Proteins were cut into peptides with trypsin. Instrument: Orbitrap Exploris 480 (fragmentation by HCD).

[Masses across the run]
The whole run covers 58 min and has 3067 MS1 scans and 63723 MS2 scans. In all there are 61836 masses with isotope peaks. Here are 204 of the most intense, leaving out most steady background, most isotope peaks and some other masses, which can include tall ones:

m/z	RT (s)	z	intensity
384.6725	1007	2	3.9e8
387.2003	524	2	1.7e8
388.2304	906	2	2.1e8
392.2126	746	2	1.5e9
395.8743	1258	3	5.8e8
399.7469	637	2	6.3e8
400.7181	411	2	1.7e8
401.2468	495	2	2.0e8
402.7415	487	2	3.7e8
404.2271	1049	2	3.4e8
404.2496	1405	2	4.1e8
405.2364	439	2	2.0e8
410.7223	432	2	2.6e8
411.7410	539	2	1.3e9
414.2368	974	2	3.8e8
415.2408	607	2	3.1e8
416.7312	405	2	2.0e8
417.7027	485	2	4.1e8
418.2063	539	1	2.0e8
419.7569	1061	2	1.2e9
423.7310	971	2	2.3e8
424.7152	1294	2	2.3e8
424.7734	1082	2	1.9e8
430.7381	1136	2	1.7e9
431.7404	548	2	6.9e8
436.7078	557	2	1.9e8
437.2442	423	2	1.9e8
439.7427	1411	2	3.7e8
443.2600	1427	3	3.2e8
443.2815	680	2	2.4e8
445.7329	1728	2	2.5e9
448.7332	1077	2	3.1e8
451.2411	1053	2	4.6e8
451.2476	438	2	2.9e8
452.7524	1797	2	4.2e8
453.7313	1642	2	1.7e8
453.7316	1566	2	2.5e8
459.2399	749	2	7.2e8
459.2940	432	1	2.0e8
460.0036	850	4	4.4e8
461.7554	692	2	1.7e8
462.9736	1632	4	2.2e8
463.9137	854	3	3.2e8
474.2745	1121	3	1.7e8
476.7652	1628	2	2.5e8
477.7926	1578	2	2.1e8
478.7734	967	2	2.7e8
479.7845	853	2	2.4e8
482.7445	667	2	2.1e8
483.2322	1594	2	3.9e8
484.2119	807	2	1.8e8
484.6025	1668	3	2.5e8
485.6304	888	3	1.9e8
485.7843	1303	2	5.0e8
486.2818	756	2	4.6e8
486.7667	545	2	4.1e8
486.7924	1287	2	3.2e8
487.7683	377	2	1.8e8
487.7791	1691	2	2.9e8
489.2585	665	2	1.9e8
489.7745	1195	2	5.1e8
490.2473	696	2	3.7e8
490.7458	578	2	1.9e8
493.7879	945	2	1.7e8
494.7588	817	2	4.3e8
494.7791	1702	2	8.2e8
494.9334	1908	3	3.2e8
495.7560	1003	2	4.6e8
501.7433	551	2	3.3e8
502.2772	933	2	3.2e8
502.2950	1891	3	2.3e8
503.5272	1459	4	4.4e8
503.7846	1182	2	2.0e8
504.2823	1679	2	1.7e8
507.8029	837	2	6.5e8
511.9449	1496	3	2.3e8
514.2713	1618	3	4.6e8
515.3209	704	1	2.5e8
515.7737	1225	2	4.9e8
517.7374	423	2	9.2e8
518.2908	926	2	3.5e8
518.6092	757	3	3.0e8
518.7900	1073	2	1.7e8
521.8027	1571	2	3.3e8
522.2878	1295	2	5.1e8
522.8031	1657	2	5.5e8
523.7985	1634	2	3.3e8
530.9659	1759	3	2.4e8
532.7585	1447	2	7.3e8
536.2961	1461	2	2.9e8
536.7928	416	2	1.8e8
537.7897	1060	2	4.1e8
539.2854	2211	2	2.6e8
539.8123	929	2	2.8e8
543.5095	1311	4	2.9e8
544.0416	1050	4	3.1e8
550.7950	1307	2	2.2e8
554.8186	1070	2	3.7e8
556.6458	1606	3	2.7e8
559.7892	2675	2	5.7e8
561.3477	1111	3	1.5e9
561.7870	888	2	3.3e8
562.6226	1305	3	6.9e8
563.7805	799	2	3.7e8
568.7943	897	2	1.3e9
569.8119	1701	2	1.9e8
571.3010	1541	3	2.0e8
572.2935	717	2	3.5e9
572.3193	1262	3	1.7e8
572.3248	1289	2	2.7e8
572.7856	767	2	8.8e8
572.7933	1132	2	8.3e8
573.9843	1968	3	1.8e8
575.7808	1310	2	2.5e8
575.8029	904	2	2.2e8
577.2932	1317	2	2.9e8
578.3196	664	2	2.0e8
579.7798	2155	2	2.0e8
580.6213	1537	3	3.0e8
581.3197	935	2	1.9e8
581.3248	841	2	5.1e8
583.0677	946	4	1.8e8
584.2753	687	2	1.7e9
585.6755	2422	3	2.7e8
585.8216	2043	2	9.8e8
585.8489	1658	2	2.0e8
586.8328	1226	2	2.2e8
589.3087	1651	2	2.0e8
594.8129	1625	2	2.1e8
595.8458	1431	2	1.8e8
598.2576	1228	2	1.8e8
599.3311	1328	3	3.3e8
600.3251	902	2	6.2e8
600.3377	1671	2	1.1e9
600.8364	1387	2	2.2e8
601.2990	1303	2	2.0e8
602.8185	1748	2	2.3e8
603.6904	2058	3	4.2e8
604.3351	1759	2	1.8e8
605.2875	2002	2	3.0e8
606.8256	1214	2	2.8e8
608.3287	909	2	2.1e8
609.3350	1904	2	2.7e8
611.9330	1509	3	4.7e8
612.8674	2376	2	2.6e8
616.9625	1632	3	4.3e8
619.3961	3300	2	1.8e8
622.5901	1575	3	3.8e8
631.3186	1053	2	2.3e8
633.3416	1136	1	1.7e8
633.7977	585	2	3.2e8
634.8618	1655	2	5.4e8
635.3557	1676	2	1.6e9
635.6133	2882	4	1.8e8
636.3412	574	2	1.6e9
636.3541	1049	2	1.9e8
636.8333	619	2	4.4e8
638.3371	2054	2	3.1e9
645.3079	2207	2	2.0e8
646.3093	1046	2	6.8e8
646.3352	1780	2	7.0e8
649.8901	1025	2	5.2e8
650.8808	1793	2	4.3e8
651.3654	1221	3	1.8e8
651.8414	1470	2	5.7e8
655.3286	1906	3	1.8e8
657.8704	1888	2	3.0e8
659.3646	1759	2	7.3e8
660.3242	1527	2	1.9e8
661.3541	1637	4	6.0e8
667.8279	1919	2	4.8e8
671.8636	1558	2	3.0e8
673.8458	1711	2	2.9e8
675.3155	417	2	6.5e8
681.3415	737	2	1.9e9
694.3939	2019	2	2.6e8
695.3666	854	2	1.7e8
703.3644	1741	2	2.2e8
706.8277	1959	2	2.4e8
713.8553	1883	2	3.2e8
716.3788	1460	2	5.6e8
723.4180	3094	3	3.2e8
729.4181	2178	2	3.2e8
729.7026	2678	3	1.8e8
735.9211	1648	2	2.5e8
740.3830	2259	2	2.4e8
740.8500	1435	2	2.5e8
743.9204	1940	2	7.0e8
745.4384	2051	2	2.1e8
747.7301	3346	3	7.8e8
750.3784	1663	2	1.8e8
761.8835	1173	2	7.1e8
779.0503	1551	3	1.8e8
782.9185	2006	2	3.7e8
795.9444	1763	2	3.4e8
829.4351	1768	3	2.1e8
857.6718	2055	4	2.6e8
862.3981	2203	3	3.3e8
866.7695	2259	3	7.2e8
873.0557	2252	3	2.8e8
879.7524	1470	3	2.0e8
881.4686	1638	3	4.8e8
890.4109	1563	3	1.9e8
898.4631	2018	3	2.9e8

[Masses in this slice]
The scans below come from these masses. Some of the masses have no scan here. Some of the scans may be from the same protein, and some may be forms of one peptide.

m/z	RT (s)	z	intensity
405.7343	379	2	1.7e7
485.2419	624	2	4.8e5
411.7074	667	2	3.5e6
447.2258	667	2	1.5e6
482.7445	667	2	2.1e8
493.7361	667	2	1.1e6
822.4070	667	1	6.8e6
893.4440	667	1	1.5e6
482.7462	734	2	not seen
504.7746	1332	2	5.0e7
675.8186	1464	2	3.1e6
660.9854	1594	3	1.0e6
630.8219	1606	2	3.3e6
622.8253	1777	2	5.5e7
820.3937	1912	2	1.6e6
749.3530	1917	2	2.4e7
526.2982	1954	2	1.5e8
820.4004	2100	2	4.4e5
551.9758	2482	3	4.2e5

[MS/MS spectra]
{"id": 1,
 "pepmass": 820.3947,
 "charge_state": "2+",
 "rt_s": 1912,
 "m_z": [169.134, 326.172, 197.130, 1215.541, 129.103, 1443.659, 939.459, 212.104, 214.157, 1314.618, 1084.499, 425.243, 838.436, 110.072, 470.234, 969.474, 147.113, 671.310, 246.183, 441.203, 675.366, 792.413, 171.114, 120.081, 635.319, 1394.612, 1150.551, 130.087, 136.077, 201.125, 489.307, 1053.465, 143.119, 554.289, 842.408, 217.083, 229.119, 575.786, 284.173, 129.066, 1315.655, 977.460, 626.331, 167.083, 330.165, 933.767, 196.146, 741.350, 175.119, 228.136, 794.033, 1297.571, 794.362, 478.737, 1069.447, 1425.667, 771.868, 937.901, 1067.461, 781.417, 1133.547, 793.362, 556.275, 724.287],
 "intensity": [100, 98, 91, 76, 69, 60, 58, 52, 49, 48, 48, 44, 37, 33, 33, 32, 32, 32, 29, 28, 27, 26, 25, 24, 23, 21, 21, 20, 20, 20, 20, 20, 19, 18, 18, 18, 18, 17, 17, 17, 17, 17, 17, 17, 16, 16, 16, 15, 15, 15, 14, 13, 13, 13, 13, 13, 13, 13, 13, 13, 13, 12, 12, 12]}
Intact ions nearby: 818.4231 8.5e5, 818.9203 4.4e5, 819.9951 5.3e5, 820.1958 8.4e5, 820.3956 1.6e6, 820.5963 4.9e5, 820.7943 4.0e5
Interpretation: PVEVMDMYGEKDVK
Posterior probability: 0.99
From: Malate dehydrogenase (C3Y92_04735, A0A4P6HIF0, Solidesulfovibrio carbinolicus)
Annotation:
147.11  y1
246.18  y2
489.31  y4
675.37  y6
838.44  y7
969.47  y8
1084.50  y9
1215.54  y10
1314.62  y11
1443.66  y12
771.87  y13(2+)
197.13  b2
326.17  b3
425.24  b4
671.31  b6
1394.61  b12
129.10  y1-H2O
130.09  y1-NH3
169.13  a2
201.13  int. VE-CO
229.12  int. VE
136.08  imm. Y

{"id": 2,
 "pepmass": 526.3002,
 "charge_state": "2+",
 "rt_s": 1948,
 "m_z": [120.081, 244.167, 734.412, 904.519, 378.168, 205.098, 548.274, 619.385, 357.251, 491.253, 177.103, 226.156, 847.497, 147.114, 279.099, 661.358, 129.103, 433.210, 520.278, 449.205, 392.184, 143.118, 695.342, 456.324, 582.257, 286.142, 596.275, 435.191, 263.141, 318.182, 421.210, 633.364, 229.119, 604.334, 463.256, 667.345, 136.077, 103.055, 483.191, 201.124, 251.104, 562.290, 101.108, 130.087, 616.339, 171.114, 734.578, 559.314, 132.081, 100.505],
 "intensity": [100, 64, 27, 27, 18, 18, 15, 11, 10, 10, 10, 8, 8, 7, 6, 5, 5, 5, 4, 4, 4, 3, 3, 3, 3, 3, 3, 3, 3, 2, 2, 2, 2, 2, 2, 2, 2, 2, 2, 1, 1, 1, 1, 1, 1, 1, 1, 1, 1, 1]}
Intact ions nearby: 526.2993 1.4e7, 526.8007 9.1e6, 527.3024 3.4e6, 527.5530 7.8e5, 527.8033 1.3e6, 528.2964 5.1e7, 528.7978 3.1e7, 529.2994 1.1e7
Interpretation: FGIDYVIPK
Posterior probability: 0.99
From: Malate dehydrogenase (C3Y92_04735, A0A4P6HIF0, Solidesulfovibrio carbinolicus)
Annotation:
147.11  y1
244.17  y2
357.25  y3
456.32  y4
619.39  y5
734.41  y6
847.50  y7
904.52  y8
205.10  b2
318.18  b3
433.21  b4
596.28  b5
695.34  b6
129.10  y1-H2O
130.09  y1-NH3
226.16  y2-H2O
177.10  a2
667.35  a6
143.12  int. GI-CO
171.11  int. GI
201.12  int. ID-CO
229.12  int. ID
251.10  int. DY-CO
263.14  int. YV
279.10  int. DY
286.14  int. GID
378.17  int. DYV
392.18  int. IDY
449.21  int. GIDY
491.25  int. IDYV
101.11  imm. K
120.08  imm. F
136.08  imm. Y

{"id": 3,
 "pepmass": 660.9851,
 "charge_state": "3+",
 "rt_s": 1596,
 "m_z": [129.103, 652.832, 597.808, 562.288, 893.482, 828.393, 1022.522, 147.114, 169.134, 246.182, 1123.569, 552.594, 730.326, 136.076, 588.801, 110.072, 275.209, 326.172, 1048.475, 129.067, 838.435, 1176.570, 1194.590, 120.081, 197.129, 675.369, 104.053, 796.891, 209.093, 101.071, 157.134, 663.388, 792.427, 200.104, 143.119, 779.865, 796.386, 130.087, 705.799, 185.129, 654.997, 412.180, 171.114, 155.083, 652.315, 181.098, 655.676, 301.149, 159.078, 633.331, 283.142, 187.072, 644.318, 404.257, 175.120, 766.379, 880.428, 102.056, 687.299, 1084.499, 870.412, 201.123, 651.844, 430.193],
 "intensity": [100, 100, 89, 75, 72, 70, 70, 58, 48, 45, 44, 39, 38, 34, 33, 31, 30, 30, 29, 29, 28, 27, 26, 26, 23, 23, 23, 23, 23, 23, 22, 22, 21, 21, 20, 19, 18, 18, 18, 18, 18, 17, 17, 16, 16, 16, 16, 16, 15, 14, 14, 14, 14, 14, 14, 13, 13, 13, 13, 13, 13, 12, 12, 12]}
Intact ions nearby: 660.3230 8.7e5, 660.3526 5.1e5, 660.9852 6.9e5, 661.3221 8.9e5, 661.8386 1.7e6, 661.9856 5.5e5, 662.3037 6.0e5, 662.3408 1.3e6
Against scan 1, the neutral mass is about 341.16 Da heavier. Recurring here: scan 1's y1, y2, y6, y7 and y9.
Interpretation: EPVPVEVM[Oxidation]DMYGEKDVK
Posterior probability: 0.95
From: Malate dehydrogenase (C3Y92_04735, A0A4P6HIF0, Solidesulfovibrio carbinolicus)
Annotation:
147.11  y1
246.18  y2
675.37  y6
838.44  y7
1084.50  y9
730.33  y12(2+)
779.87  y13(2+)
828.39  y14(2+)
552.59  y14(3+)
326.17  b3
129.10  y1-H2O
130.09  y1-NH3
796.39  y14-CH4SO(2+)
209.09  b2-H2O
633.33  b6-H2O
102.06  a1
430.19  int. GEKD
104.05  imm. M
136.08  imm. Y
796.89  y14-CH4SO(2+) iso1

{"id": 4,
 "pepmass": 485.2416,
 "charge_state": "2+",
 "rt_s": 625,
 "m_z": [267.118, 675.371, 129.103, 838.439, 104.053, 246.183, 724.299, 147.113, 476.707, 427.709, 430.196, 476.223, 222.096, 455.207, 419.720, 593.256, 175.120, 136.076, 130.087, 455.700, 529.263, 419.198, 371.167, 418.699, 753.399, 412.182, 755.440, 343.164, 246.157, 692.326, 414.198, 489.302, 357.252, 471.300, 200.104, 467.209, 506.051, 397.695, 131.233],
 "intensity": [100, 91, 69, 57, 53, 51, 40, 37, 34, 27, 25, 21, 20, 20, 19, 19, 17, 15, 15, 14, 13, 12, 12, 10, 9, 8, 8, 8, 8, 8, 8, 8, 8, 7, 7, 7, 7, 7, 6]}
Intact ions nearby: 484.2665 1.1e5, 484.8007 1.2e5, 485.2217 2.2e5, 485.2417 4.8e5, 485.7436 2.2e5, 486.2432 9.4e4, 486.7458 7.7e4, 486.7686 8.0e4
Compared with scan 1, the neutral mass is about 670.31 Da lighter. Shared peaks include that scan's y1, y2, y4, y6 and y7. Shifted by that mass: scan 1's b12 to 724.30 (b6 here).
Interpretation: MYGEKDVK
Posterior probability: 0.98
From: Malate dehydrogenase (C3Y92_04735, A0A4P6HIF0, Solidesulfovibrio carbinolicus)
Annotation:
147.11  y1
246.18  y2
489.30  y4
675.37  y6
838.44  y7
419.72  y7(2+)
724.30  b6
412.18  b7(2+)
129.10  y1-H2O
130.09  y1-NH3
471.30  y4-H2O
267.12  a2
430.20  int. GEKD
104.05  imm. M
136.08  imm. Y

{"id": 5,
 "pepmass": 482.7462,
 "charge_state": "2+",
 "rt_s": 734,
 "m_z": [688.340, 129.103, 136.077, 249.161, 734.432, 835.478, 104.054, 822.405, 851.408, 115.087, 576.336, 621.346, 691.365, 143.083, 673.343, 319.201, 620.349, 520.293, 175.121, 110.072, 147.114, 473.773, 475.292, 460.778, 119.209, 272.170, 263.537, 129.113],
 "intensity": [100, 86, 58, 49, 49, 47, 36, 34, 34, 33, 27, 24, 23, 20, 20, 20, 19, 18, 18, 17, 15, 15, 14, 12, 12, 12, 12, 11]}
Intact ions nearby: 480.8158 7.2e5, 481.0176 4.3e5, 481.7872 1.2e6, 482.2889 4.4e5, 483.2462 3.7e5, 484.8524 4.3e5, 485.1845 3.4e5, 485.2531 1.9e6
Interpretation: AAMDTGVATK
Posterior probability: 0.99
From: Malate dehydrogenase (C3Y92_04735, A0A4P6HIF0, Solidesulfovibrio carbinolicus)
Annotation:
147.11  y1
319.20  y3
475.29  y5
576.34  y6
691.37  y7
822.41  y8
143.08  b2
129.10  y1-H2O
115.09  a2
104.05  imm. M

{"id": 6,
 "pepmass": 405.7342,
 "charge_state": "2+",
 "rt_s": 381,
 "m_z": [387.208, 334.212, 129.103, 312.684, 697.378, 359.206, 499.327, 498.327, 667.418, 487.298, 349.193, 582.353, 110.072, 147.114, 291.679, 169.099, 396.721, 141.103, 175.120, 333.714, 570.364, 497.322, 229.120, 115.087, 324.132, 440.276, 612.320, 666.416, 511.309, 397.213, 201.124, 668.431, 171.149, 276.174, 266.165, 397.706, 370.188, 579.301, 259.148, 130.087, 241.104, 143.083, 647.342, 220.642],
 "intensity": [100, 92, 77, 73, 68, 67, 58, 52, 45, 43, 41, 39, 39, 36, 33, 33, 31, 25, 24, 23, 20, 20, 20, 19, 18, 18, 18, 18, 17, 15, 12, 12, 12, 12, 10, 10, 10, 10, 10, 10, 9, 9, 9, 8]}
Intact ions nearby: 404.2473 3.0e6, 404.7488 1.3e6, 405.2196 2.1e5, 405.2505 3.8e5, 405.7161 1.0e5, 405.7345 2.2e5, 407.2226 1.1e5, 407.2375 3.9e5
Interpretation: IDAAHKR
Posterior probability: 0.85
Other contenders: another sequence or form (0.15)
From: Malate dehydrogenase (C3Y92_04735, A0A4P6HIF0, Solidesulfovibrio carbinolicus)
Annotation:
175.12  y1
440.28  y3
511.31  y4
582.35  y5
291.68  y5(2+)
697.38  y6
349.19  y6(2+)
229.12  b2
201.12  a2
110.07  imm. H

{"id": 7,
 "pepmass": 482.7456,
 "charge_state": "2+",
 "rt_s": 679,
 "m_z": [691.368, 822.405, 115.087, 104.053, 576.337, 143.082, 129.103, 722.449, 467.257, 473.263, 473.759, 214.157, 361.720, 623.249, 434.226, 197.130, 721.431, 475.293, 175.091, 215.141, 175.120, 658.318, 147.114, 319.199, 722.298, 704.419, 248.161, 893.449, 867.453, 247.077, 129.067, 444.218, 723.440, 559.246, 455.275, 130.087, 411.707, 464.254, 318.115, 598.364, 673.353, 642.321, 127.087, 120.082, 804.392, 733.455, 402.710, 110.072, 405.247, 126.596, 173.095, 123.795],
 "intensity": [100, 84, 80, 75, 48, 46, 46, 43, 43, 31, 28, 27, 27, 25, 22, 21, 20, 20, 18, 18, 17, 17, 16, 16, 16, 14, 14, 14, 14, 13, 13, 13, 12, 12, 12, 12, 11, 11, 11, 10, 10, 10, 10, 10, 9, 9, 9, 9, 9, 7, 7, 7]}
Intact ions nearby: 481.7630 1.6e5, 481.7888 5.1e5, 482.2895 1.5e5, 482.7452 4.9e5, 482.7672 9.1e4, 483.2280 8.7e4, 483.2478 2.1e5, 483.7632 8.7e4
The same precursor as scan 5. The peaks in common include scan 5's b2, y1, y3, y5, y6, y7 and y8.
Interpretation: AAMDTGVATK
Posterior probability: 0.99
From: Malate dehydrogenase (C3Y92_04735, A0A4P6HIF0, Solidesulfovibrio carbinolicus)
Annotation:
147.11  y1
248.16  y2
319.20  y3
475.29  y5
576.34  y6
691.37  y7
822.41  y8
411.71  y8(2+)
893.45  y9
143.08  b2
129.10  y1-H2O
130.09  y1-NH3
673.35  y7-H2O
804.39  y8-H2O
402.71  y8-H2O(2+)
115.09  a2
247.08  int. MD
318.12  int. AMD
104.05  imm. M

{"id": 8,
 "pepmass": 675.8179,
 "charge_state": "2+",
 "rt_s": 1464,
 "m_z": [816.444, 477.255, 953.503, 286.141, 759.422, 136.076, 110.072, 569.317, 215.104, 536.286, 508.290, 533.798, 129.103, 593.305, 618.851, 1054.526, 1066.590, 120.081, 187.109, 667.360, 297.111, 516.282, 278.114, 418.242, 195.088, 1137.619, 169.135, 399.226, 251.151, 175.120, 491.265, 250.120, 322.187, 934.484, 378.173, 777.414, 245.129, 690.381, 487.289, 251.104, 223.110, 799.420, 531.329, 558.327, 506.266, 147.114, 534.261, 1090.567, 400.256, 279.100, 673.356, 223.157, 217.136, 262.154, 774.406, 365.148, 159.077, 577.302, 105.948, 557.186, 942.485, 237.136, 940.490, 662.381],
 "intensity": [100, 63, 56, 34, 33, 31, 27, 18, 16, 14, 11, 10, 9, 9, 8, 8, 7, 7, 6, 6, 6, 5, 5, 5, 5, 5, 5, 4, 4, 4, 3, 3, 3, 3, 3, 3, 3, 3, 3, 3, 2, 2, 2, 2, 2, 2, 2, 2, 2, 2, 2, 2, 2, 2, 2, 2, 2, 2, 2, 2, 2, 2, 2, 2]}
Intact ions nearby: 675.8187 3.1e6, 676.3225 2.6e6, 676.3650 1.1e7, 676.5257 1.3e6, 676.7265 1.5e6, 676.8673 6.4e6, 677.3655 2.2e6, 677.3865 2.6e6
Interpretation: IKDYVASYNYD
Posterior probability: 0.65
Other contenders: another sequence or form (0.35)
From: Malate dehydrogenase (C3Y92_04735, A0A4P6HIF0, Solidesulfovibrio carbinolicus), if the peptide is right
Annotation:
297.11  y2
690.38  b6
777.41  b7
940.49  b8
1054.53  b9
279.10  y2-H2O
557.19  y4-NH3
673.36  b6-NH3
759.42  b7-H2O
136.08  imm. Y

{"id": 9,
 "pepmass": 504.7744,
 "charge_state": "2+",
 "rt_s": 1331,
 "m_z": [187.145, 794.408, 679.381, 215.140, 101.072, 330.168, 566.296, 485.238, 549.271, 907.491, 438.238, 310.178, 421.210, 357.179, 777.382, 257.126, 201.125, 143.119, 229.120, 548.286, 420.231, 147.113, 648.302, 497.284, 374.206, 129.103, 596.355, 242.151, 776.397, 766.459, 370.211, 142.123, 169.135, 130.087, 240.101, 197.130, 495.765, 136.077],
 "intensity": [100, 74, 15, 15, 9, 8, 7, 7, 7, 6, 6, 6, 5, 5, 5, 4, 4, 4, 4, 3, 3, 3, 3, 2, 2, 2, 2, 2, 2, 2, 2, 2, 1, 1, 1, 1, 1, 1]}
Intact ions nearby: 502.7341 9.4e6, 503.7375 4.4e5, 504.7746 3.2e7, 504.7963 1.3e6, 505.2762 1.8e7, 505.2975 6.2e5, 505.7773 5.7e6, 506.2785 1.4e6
Interpretation: TLDLQQYK
Posterior probability: 0.99
From: Malate dehydrogenase (C3Y92_04735, A0A4P6HIF0, Solidesulfovibrio carbinolicus)
Annotation:
147.11  y1
310.18  y2
438.24  y3
566.30  y4
679.38  y5
794.41  y6
907.49  y7
215.14  b2
330.17  b3
129.10  y1-H2O
130.09  y1-NH3
421.21  y3-NH3
548.29  y4-H2O
549.27  y4-NH3
776.40  y6-H2O
777.38  y6-NH3
197.13  b2-H2O
187.15  a2
495.77  precursor-H2O(2+)
201.13  int. LD-CO
229.12  int. LD
242.15  int. LQ
257.13  int. QQ
357.18  int. DLQ
370.21  int. LQQ
485.24  int. DLQQ
101.07  imm. Q
136.08  imm. Y

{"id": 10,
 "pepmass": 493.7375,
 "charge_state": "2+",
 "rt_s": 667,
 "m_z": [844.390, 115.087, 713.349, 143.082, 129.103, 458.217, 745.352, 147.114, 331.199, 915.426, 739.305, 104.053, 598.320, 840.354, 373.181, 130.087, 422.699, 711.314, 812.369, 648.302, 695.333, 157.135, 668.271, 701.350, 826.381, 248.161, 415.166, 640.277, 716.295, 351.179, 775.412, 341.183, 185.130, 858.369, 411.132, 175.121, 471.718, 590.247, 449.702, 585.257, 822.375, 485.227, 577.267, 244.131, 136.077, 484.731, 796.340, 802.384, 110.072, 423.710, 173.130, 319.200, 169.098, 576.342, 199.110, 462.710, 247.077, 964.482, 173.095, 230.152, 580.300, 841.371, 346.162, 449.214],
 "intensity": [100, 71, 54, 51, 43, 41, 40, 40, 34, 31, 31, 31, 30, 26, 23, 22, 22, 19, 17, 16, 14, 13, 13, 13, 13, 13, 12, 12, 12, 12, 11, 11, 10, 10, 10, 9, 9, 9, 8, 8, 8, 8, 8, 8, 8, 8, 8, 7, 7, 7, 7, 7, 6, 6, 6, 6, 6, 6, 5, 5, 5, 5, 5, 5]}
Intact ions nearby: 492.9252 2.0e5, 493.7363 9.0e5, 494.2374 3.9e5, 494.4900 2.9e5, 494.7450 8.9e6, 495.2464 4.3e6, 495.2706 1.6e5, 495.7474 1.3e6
Compared with scan 5, the neutral mass is about 21.98 Da heavier. The peaks in common include that scan's b2, y1, y3 and y6. Moved by the same mass: scan 5's y7 to 713.35, y8 to 844.39.
Interpretation: AAMDTGVATK with a sodium ion in place of a proton (+21.982 Da); the site is not settled
Posterior probability: 0.90
From: Malate dehydrogenase (C3Y92_04735, A0A4P6HIF0, Solidesulfovibrio carbinolicus)
Annotation:
147.11  y1
248.16  y2
319.20  y3
576.34  y6
713.35  y7
844.39  y8
422.70  y8(2+)
915.43  y9
458.22  y9(2+)
143.08  b2
411.13  b4
668.27  b7
739.31  b8
840.35  b9
129.10  y1-H2O
130.09  y1-NH3
230.15  y2-H2O
695.33  y7-H2O
826.38  y8-H2O
449.21  y9-H2O(2+)
449.70  y9-NH3(2+)
115.09  a2
640.28  a7
711.31  a8
484.73  precursor-H2O(2+)
485.23  precursor-NH3(2+)
173.10  int. AT
104.05  imm. M

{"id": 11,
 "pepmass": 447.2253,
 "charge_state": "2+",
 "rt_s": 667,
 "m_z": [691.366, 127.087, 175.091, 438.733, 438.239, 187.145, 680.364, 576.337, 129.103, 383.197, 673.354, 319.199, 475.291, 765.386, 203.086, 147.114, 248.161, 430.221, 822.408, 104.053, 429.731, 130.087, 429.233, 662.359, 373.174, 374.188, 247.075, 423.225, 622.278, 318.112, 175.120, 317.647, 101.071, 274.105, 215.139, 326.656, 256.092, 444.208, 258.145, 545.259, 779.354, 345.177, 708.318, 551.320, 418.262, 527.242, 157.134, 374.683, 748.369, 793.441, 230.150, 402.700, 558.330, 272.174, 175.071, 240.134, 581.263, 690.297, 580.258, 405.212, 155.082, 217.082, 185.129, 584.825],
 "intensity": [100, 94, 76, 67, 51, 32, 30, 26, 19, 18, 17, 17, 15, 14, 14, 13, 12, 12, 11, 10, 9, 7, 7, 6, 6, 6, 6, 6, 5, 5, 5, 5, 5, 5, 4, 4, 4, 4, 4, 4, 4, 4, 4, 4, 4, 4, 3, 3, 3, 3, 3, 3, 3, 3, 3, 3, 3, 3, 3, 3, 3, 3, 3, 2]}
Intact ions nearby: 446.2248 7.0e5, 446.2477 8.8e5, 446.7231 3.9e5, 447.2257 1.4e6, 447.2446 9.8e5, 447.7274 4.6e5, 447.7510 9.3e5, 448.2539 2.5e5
Against scan 7, this peptide measures about 71.04 Da lighter. The two peak together, so the shorter may have broken off the longer in the ion source. The peaks in common include that scan's y1, y2, y3, y5, y6, y7 and y8.
Interpretation: AMDTGVATK
Posterior probability: 0.99
From: Malate dehydrogenase (C3Y92_04735, A0A4P6HIF0, Solidesulfovibrio carbinolicus)
Annotation:
147.11  y1
248.16  y2
319.20  y3
418.26  y4
475.29  y5
576.34  y6
691.37  y7
822.41  y8
203.09  b2
318.11  b3
129.10  y1-H2O
130.09  y1-NH3
230.15  y2-H2O
558.33  y6-H2O
673.35  y7-H2O
402.70  y8-H2O(2+)
175.09  a2
217.08  int. DT
240.13  int. TGV-H2O
247.08  int. MD
256.09  int. DTG-H2O
258.15  int. TGV
274.11  int. DTG
373.17  int. DTGV
104.05  imm. M

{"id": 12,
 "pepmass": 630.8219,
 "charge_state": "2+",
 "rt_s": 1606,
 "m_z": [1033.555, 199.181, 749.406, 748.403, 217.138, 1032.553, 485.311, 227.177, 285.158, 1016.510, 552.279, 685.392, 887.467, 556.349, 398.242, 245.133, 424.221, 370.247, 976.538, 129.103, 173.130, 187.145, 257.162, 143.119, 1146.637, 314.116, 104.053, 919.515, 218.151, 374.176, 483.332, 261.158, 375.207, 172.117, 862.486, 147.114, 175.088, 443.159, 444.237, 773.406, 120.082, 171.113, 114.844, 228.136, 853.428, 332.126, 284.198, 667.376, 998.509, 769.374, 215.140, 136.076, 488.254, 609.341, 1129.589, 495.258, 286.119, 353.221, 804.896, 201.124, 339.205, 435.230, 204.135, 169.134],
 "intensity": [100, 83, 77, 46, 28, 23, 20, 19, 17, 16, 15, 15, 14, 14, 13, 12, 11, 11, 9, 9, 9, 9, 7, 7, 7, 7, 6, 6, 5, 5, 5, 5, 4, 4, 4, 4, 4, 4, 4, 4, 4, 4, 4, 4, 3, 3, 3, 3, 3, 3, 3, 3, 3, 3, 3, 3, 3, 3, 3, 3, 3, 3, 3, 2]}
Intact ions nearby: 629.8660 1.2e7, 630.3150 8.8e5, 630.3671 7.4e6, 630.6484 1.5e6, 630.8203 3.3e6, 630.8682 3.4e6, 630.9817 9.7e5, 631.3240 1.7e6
Interpretation: MLEW[Oxidation]EAPAVAK
Posterior probability: 0.99
From: Malate dehydrogenase (C3Y92_04735, A0A4P6HIF0, Solidesulfovibrio carbinolicus)
Annotation:
147.11  y1
218.15  y2
485.31  y5
556.35  y6
685.39  y7
887.47  y8
444.24  y8(2+)
1016.51  y9
1129.59  y10
245.13  b2
374.18  b3
129.10  y1-H2O
201.12  y2-NH3
370.25  y4-H2O
667.38  y7-H2O
435.23  y8-H2O(2+)
998.51  y9-H2O
217.14  a2
339.21  int. APAV
104.05  imm. M
Probably co-isolated: IIGGGLPVGAYGGK [z=2] - y2 204.14, b2 227.18, y3 261.16, b3 284.20, b5 398.24, y4 424.22, y5 495.26, y6 552.28, y8 748.40, y12 1032.55

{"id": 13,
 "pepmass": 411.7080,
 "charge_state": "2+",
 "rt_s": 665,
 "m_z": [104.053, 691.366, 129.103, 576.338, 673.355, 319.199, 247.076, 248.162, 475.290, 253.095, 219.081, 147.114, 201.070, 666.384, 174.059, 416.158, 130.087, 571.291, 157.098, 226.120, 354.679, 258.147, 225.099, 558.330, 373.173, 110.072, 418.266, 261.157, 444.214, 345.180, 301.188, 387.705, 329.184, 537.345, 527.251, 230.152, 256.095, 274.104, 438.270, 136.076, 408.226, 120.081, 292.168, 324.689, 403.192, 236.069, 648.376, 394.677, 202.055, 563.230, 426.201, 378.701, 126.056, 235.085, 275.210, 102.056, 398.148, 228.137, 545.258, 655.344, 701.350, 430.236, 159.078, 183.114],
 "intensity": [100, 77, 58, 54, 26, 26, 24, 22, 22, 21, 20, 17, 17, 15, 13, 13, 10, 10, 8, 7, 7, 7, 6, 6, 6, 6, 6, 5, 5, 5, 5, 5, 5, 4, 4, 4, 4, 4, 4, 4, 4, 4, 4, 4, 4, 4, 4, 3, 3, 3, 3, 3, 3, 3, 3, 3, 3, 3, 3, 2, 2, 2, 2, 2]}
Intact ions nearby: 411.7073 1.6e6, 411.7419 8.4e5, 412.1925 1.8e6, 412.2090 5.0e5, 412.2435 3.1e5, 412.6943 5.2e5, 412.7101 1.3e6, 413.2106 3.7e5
Against scan 11, this peptide measures about 71.03 Da lighter. The two peak together, so the shorter may have broken off the longer in the ion source. Shared peaks include scan 11's y1, y2, y3, y4, y5, y6 and y7. Moved by the same mass: scan 11's b3 to 247.08 (b2 here).
Interpretation: MDTGVATK
Posterior probability: 0.99
From: Malate dehydrogenase (C3Y92_04735, A0A4P6HIF0, Solidesulfovibrio carbinolicus)
Annotation:
147.11  y1
248.16  y2
319.20  y3
418.27  y4
475.29  y5
576.34  y6
691.37  y7
247.08  b2
129.10  y1-H2O
130.09  y1-NH3
230.15  y2-H2O
301.19  y3-H2O
558.33  y6-H2O
673.36  y7-H2O
219.08  a2
403.19  precursor-NH3(2+)
157.10  int. GV
159.08  int. TG
228.14  int. GVA
256.10  int. DTG-H2O
258.15  int. TGV
274.10  int. DTG
329.18  int. TGVA
373.17  int. DTGV
104.05  imm. M

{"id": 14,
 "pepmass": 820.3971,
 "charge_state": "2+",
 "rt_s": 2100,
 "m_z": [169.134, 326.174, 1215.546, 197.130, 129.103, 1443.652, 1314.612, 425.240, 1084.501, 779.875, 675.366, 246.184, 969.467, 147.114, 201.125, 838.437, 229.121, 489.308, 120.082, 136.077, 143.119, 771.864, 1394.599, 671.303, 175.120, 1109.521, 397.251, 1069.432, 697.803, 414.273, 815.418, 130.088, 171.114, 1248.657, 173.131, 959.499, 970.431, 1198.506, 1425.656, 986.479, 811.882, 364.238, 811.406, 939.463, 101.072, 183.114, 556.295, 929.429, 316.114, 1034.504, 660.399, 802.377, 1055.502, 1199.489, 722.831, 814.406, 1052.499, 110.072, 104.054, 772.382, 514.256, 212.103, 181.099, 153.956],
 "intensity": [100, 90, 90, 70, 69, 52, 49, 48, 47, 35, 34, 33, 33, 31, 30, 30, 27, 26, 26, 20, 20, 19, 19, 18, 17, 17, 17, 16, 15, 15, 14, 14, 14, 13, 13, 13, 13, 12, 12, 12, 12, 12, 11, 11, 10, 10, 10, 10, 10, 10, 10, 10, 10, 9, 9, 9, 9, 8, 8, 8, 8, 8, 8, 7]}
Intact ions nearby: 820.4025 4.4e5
Same precursor as scan 1, but 3 min later. The peaks in common include that scan's y6, y7, y8, y9, y10, y11, y12 and y13(2+).
Interpretation: PVEVMDMYGEKDVK
Posterior probability: 0.99
From: Malate dehydrogenase (C3Y92_04735, A0A4P6HIF0, Solidesulfovibrio carbinolicus)
Annotation:
147.11  y1
246.18  y2
489.31  y4
675.37  y6
838.44  y7
969.47  y8
1084.50  y9
1215.55  y10
1314.61  y11
1443.65  y12
771.86  y13(2+)
197.13  b2
326.17  b3
425.24  b4
671.30  b6
1394.60  b12
697.80  b12(2+)
129.10  y1-H2O
130.09  y1-NH3
1198.51  y10-NH3
1425.66  y12-H2O
169.13  a2
811.88  precursor-NH3(2+)
201.13  int. VE-CO
229.12  int. VE
104.05  imm. M
136.08  imm. Y

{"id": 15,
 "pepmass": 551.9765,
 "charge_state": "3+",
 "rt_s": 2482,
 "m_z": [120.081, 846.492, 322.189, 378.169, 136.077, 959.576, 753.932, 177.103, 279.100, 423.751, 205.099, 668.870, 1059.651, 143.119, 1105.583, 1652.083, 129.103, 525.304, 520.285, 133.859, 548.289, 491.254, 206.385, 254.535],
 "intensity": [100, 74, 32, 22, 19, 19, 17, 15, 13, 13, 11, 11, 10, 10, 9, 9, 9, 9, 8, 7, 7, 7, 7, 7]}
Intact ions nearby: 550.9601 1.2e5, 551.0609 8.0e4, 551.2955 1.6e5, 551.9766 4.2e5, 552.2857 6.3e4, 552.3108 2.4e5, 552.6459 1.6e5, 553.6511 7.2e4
Against scan 2, this peptide measures about 602.32 Da heavier. The peaks in common include scan 2's b2. Moved by the same mass: that scan's y2 to 846.49 (y7 here), y3 to 959.58 (y8 here).
Interpretation: FGIDYVIPKALDFR
Posterior probability: 0.90
From: Malate dehydrogenase (C3Y92_04735, A0A4P6HIF0, Solidesulfovibrio carbinolicus)
Annotation:
322.19  y2
846.49  y7
423.75  y7(2+)
959.58  y8
668.87  y11(2+)
753.93  y13(2+)
205.10  b2
177.10  a2
279.10  int. DY
378.17  int. DYV
491.25  int. IDYV
525.30  int. PKALD
120.08  imm. F
136.08  imm. Y

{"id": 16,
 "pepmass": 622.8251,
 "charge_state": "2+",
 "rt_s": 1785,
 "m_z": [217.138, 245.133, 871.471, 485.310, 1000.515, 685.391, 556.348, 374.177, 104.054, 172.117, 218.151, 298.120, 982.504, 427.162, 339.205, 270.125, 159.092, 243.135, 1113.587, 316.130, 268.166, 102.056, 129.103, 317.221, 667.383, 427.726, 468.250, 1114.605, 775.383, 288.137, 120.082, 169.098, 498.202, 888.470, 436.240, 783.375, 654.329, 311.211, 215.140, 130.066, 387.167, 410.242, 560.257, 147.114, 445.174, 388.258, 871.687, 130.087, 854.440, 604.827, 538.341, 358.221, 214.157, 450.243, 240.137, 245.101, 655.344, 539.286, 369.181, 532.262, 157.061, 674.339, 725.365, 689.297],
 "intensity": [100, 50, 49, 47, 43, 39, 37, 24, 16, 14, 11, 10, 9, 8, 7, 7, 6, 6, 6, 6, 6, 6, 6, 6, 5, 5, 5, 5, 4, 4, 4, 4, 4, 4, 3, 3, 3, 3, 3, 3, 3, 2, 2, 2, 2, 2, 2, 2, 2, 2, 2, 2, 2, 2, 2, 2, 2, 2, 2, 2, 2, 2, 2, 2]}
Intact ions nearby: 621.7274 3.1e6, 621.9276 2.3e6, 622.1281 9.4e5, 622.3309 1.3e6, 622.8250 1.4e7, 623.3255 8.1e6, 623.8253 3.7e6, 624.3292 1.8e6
Against scan 12, the neutral mass is about 15.99 Da lighter. Shared peaks include that scan's b2, b3, y1, y2, y5, y6 and y7. Shifted by that mass, divided by the ion's charge: scan 12's y8 to 871.47, y8(2+) to 436.24, y9 to 1000.52.
Interpretation: MLEWEAPAVAK
Posterior probability: 0.99
From: Malate dehydrogenase (C3Y92_04735, A0A4P6HIF0, Solidesulfovibrio carbinolicus)
Annotation:
147.11  y1
218.15  y2
317.22  y3
388.26  y4
485.31  y5
556.35  y6
685.39  y7
871.47  y8
436.24  y8(2+)
1000.52  y9
245.13  b2
374.18  b3
560.26  b4
689.30  b5
129.10  y1-H2O
130.09  y1-NH3
667.38  y7-H2O
854.44  y8-NH3
427.73  y8-NH3(2+)
982.50  y9-H2O
217.14  a2
532.26  a4
169.10  int. AP
215.14  int. LE-CO
240.14  int. APA
243.14  int. LE
268.17  int. PAV
288.14  int. EW-CO
298.12  int. EW-H2O
316.13  int. EW
339.21  int. APAV
369.18  int. EAPA
387.17  int. WEA
427.16  int. EWE-H2O
445.17  int. EWE
102.06  imm. E
104.05  imm. M
159.09  imm. W

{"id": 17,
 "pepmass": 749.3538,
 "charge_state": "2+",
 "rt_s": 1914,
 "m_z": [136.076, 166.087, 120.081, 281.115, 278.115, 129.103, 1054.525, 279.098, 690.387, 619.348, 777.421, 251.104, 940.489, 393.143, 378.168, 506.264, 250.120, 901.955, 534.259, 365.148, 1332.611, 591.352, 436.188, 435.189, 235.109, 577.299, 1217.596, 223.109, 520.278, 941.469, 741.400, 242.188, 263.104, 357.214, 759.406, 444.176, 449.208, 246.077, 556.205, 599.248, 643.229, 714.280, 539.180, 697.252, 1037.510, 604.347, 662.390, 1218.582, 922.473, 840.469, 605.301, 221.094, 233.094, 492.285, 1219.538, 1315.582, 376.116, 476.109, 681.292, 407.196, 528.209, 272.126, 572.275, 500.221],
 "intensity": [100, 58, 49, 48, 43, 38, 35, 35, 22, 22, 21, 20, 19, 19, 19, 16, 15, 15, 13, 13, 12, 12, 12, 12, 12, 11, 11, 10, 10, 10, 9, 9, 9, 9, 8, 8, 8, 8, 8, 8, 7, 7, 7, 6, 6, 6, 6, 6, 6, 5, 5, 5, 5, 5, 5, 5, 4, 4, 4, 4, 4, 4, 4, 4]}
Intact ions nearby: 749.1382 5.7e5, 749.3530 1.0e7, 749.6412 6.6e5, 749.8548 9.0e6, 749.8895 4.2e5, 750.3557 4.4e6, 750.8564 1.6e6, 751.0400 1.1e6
Interpretation: IKDYVASYNYDF
Posterior probability: 0.99
From: Malate dehydrogenase (C3Y92_04735, A0A4P6HIF0, Solidesulfovibrio carbinolicus)
Annotation:
166.09  y1
281.12  y2
444.18  y3
242.19  b2
357.21  b3
520.28  b4
619.35  b5
690.39  b6
777.42  b7
940.49  b8
1054.53  b9
1217.60  b10
1332.61  b11
263.10  y2-H2O
759.41  b7-H2O
922.47  b8-H2O
1037.51  b9-NH3
1315.58  b11-NH3
492.29  a4
591.35  a5
662.39  a6
223.11  int. SY-CO
233.09  int. SY-H2O
250.12  int. YN-CO
251.10  int. SY
278.12  int. YN
279.10  int. DY
365.15  int. SYN
378.17  int. DYV
393.14  int. NYD
407.20  int. KDY
436.19  int. ASYN
449.21  int. DYVA
506.26  int. KDYV
528.21  int. SYNY
556.21  int. YNYD
120.08  imm. F
136.08  imm. Y

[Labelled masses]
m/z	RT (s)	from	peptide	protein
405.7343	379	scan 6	IDAAHKR	Malate dehydrogenase (A0A4P6HIF0)
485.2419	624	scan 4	MYGEKDVK	Malate dehydrogenase (A0A4P6HIF0)
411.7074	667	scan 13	MDTGVATK	Malate dehydrogenase (A0A4P6HIF0)
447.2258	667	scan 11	AMDTGVATK	Malate dehydrogenase (A0A4P6HIF0)
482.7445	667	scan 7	AAMDTGVATK	Malate dehydrogenase (A0A4P6HIF0)
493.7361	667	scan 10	AAMDTGVATK with a sodium ion in place of a proton (+21.982 Da); the site is not settled	Malate dehydrogenase (A0A4P6HIF0)
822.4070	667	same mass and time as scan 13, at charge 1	MDTGVATK	Malate dehydrogenase (A0A4P6HIF0)
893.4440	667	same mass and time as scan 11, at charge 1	AMDTGVATK	Malate dehydrogenase (A0A4P6HIF0)
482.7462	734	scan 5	AAMDTGVATK	Malate dehydrogenase (A0A4P6HIF0)
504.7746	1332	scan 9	TLDLQQYK	Malate dehydrogenase (A0A4P6HIF0)
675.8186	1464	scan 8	IKDYVASYNYD (uncertain)	Malate dehydrogenase (A0A4P6HIF0), if the peptide is right
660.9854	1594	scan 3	EPVPVEVM[Oxidation]DMYGEKDVK	Malate dehydrogenase (A0A4P6HIF0)
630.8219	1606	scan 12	MLEW[Oxidation]EAPAVAK	Malate dehydrogenase (A0A4P6HIF0)
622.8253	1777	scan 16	MLEWEAPAVAK	Malate dehydrogenase (A0A4P6HIF0)
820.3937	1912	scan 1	PVEVMDMYGEKDVK	Malate dehydrogenase (A0A4P6HIF0)
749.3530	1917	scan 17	IKDYVASYNYDF	Malate dehydrogenase (A0A4P6HIF0)
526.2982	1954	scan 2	FGIDYVIPK	Malate dehydrogenase (A0A4P6HIF0)
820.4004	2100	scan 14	PVEVMDMYGEKDVK	Malate dehydrogenase (A0A4P6HIF0)
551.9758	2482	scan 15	FGIDYVIPKALDFR	Malate dehydrogenase (A0A4P6HIF0)

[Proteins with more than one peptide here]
- Scans 1, 2, 3, 4, 5, 6, 7, 9, 10, 11, 12, 13, 14, 15, 16 and 17: 12 peptides of Malate dehydrogenase (C3Y92_04735, A0A4P6HIF0, Solidesulfovibrio carbinolicus). These scans cover residues 355-414 and 421-439 of its 439 residues. Scan 8 may belong here too.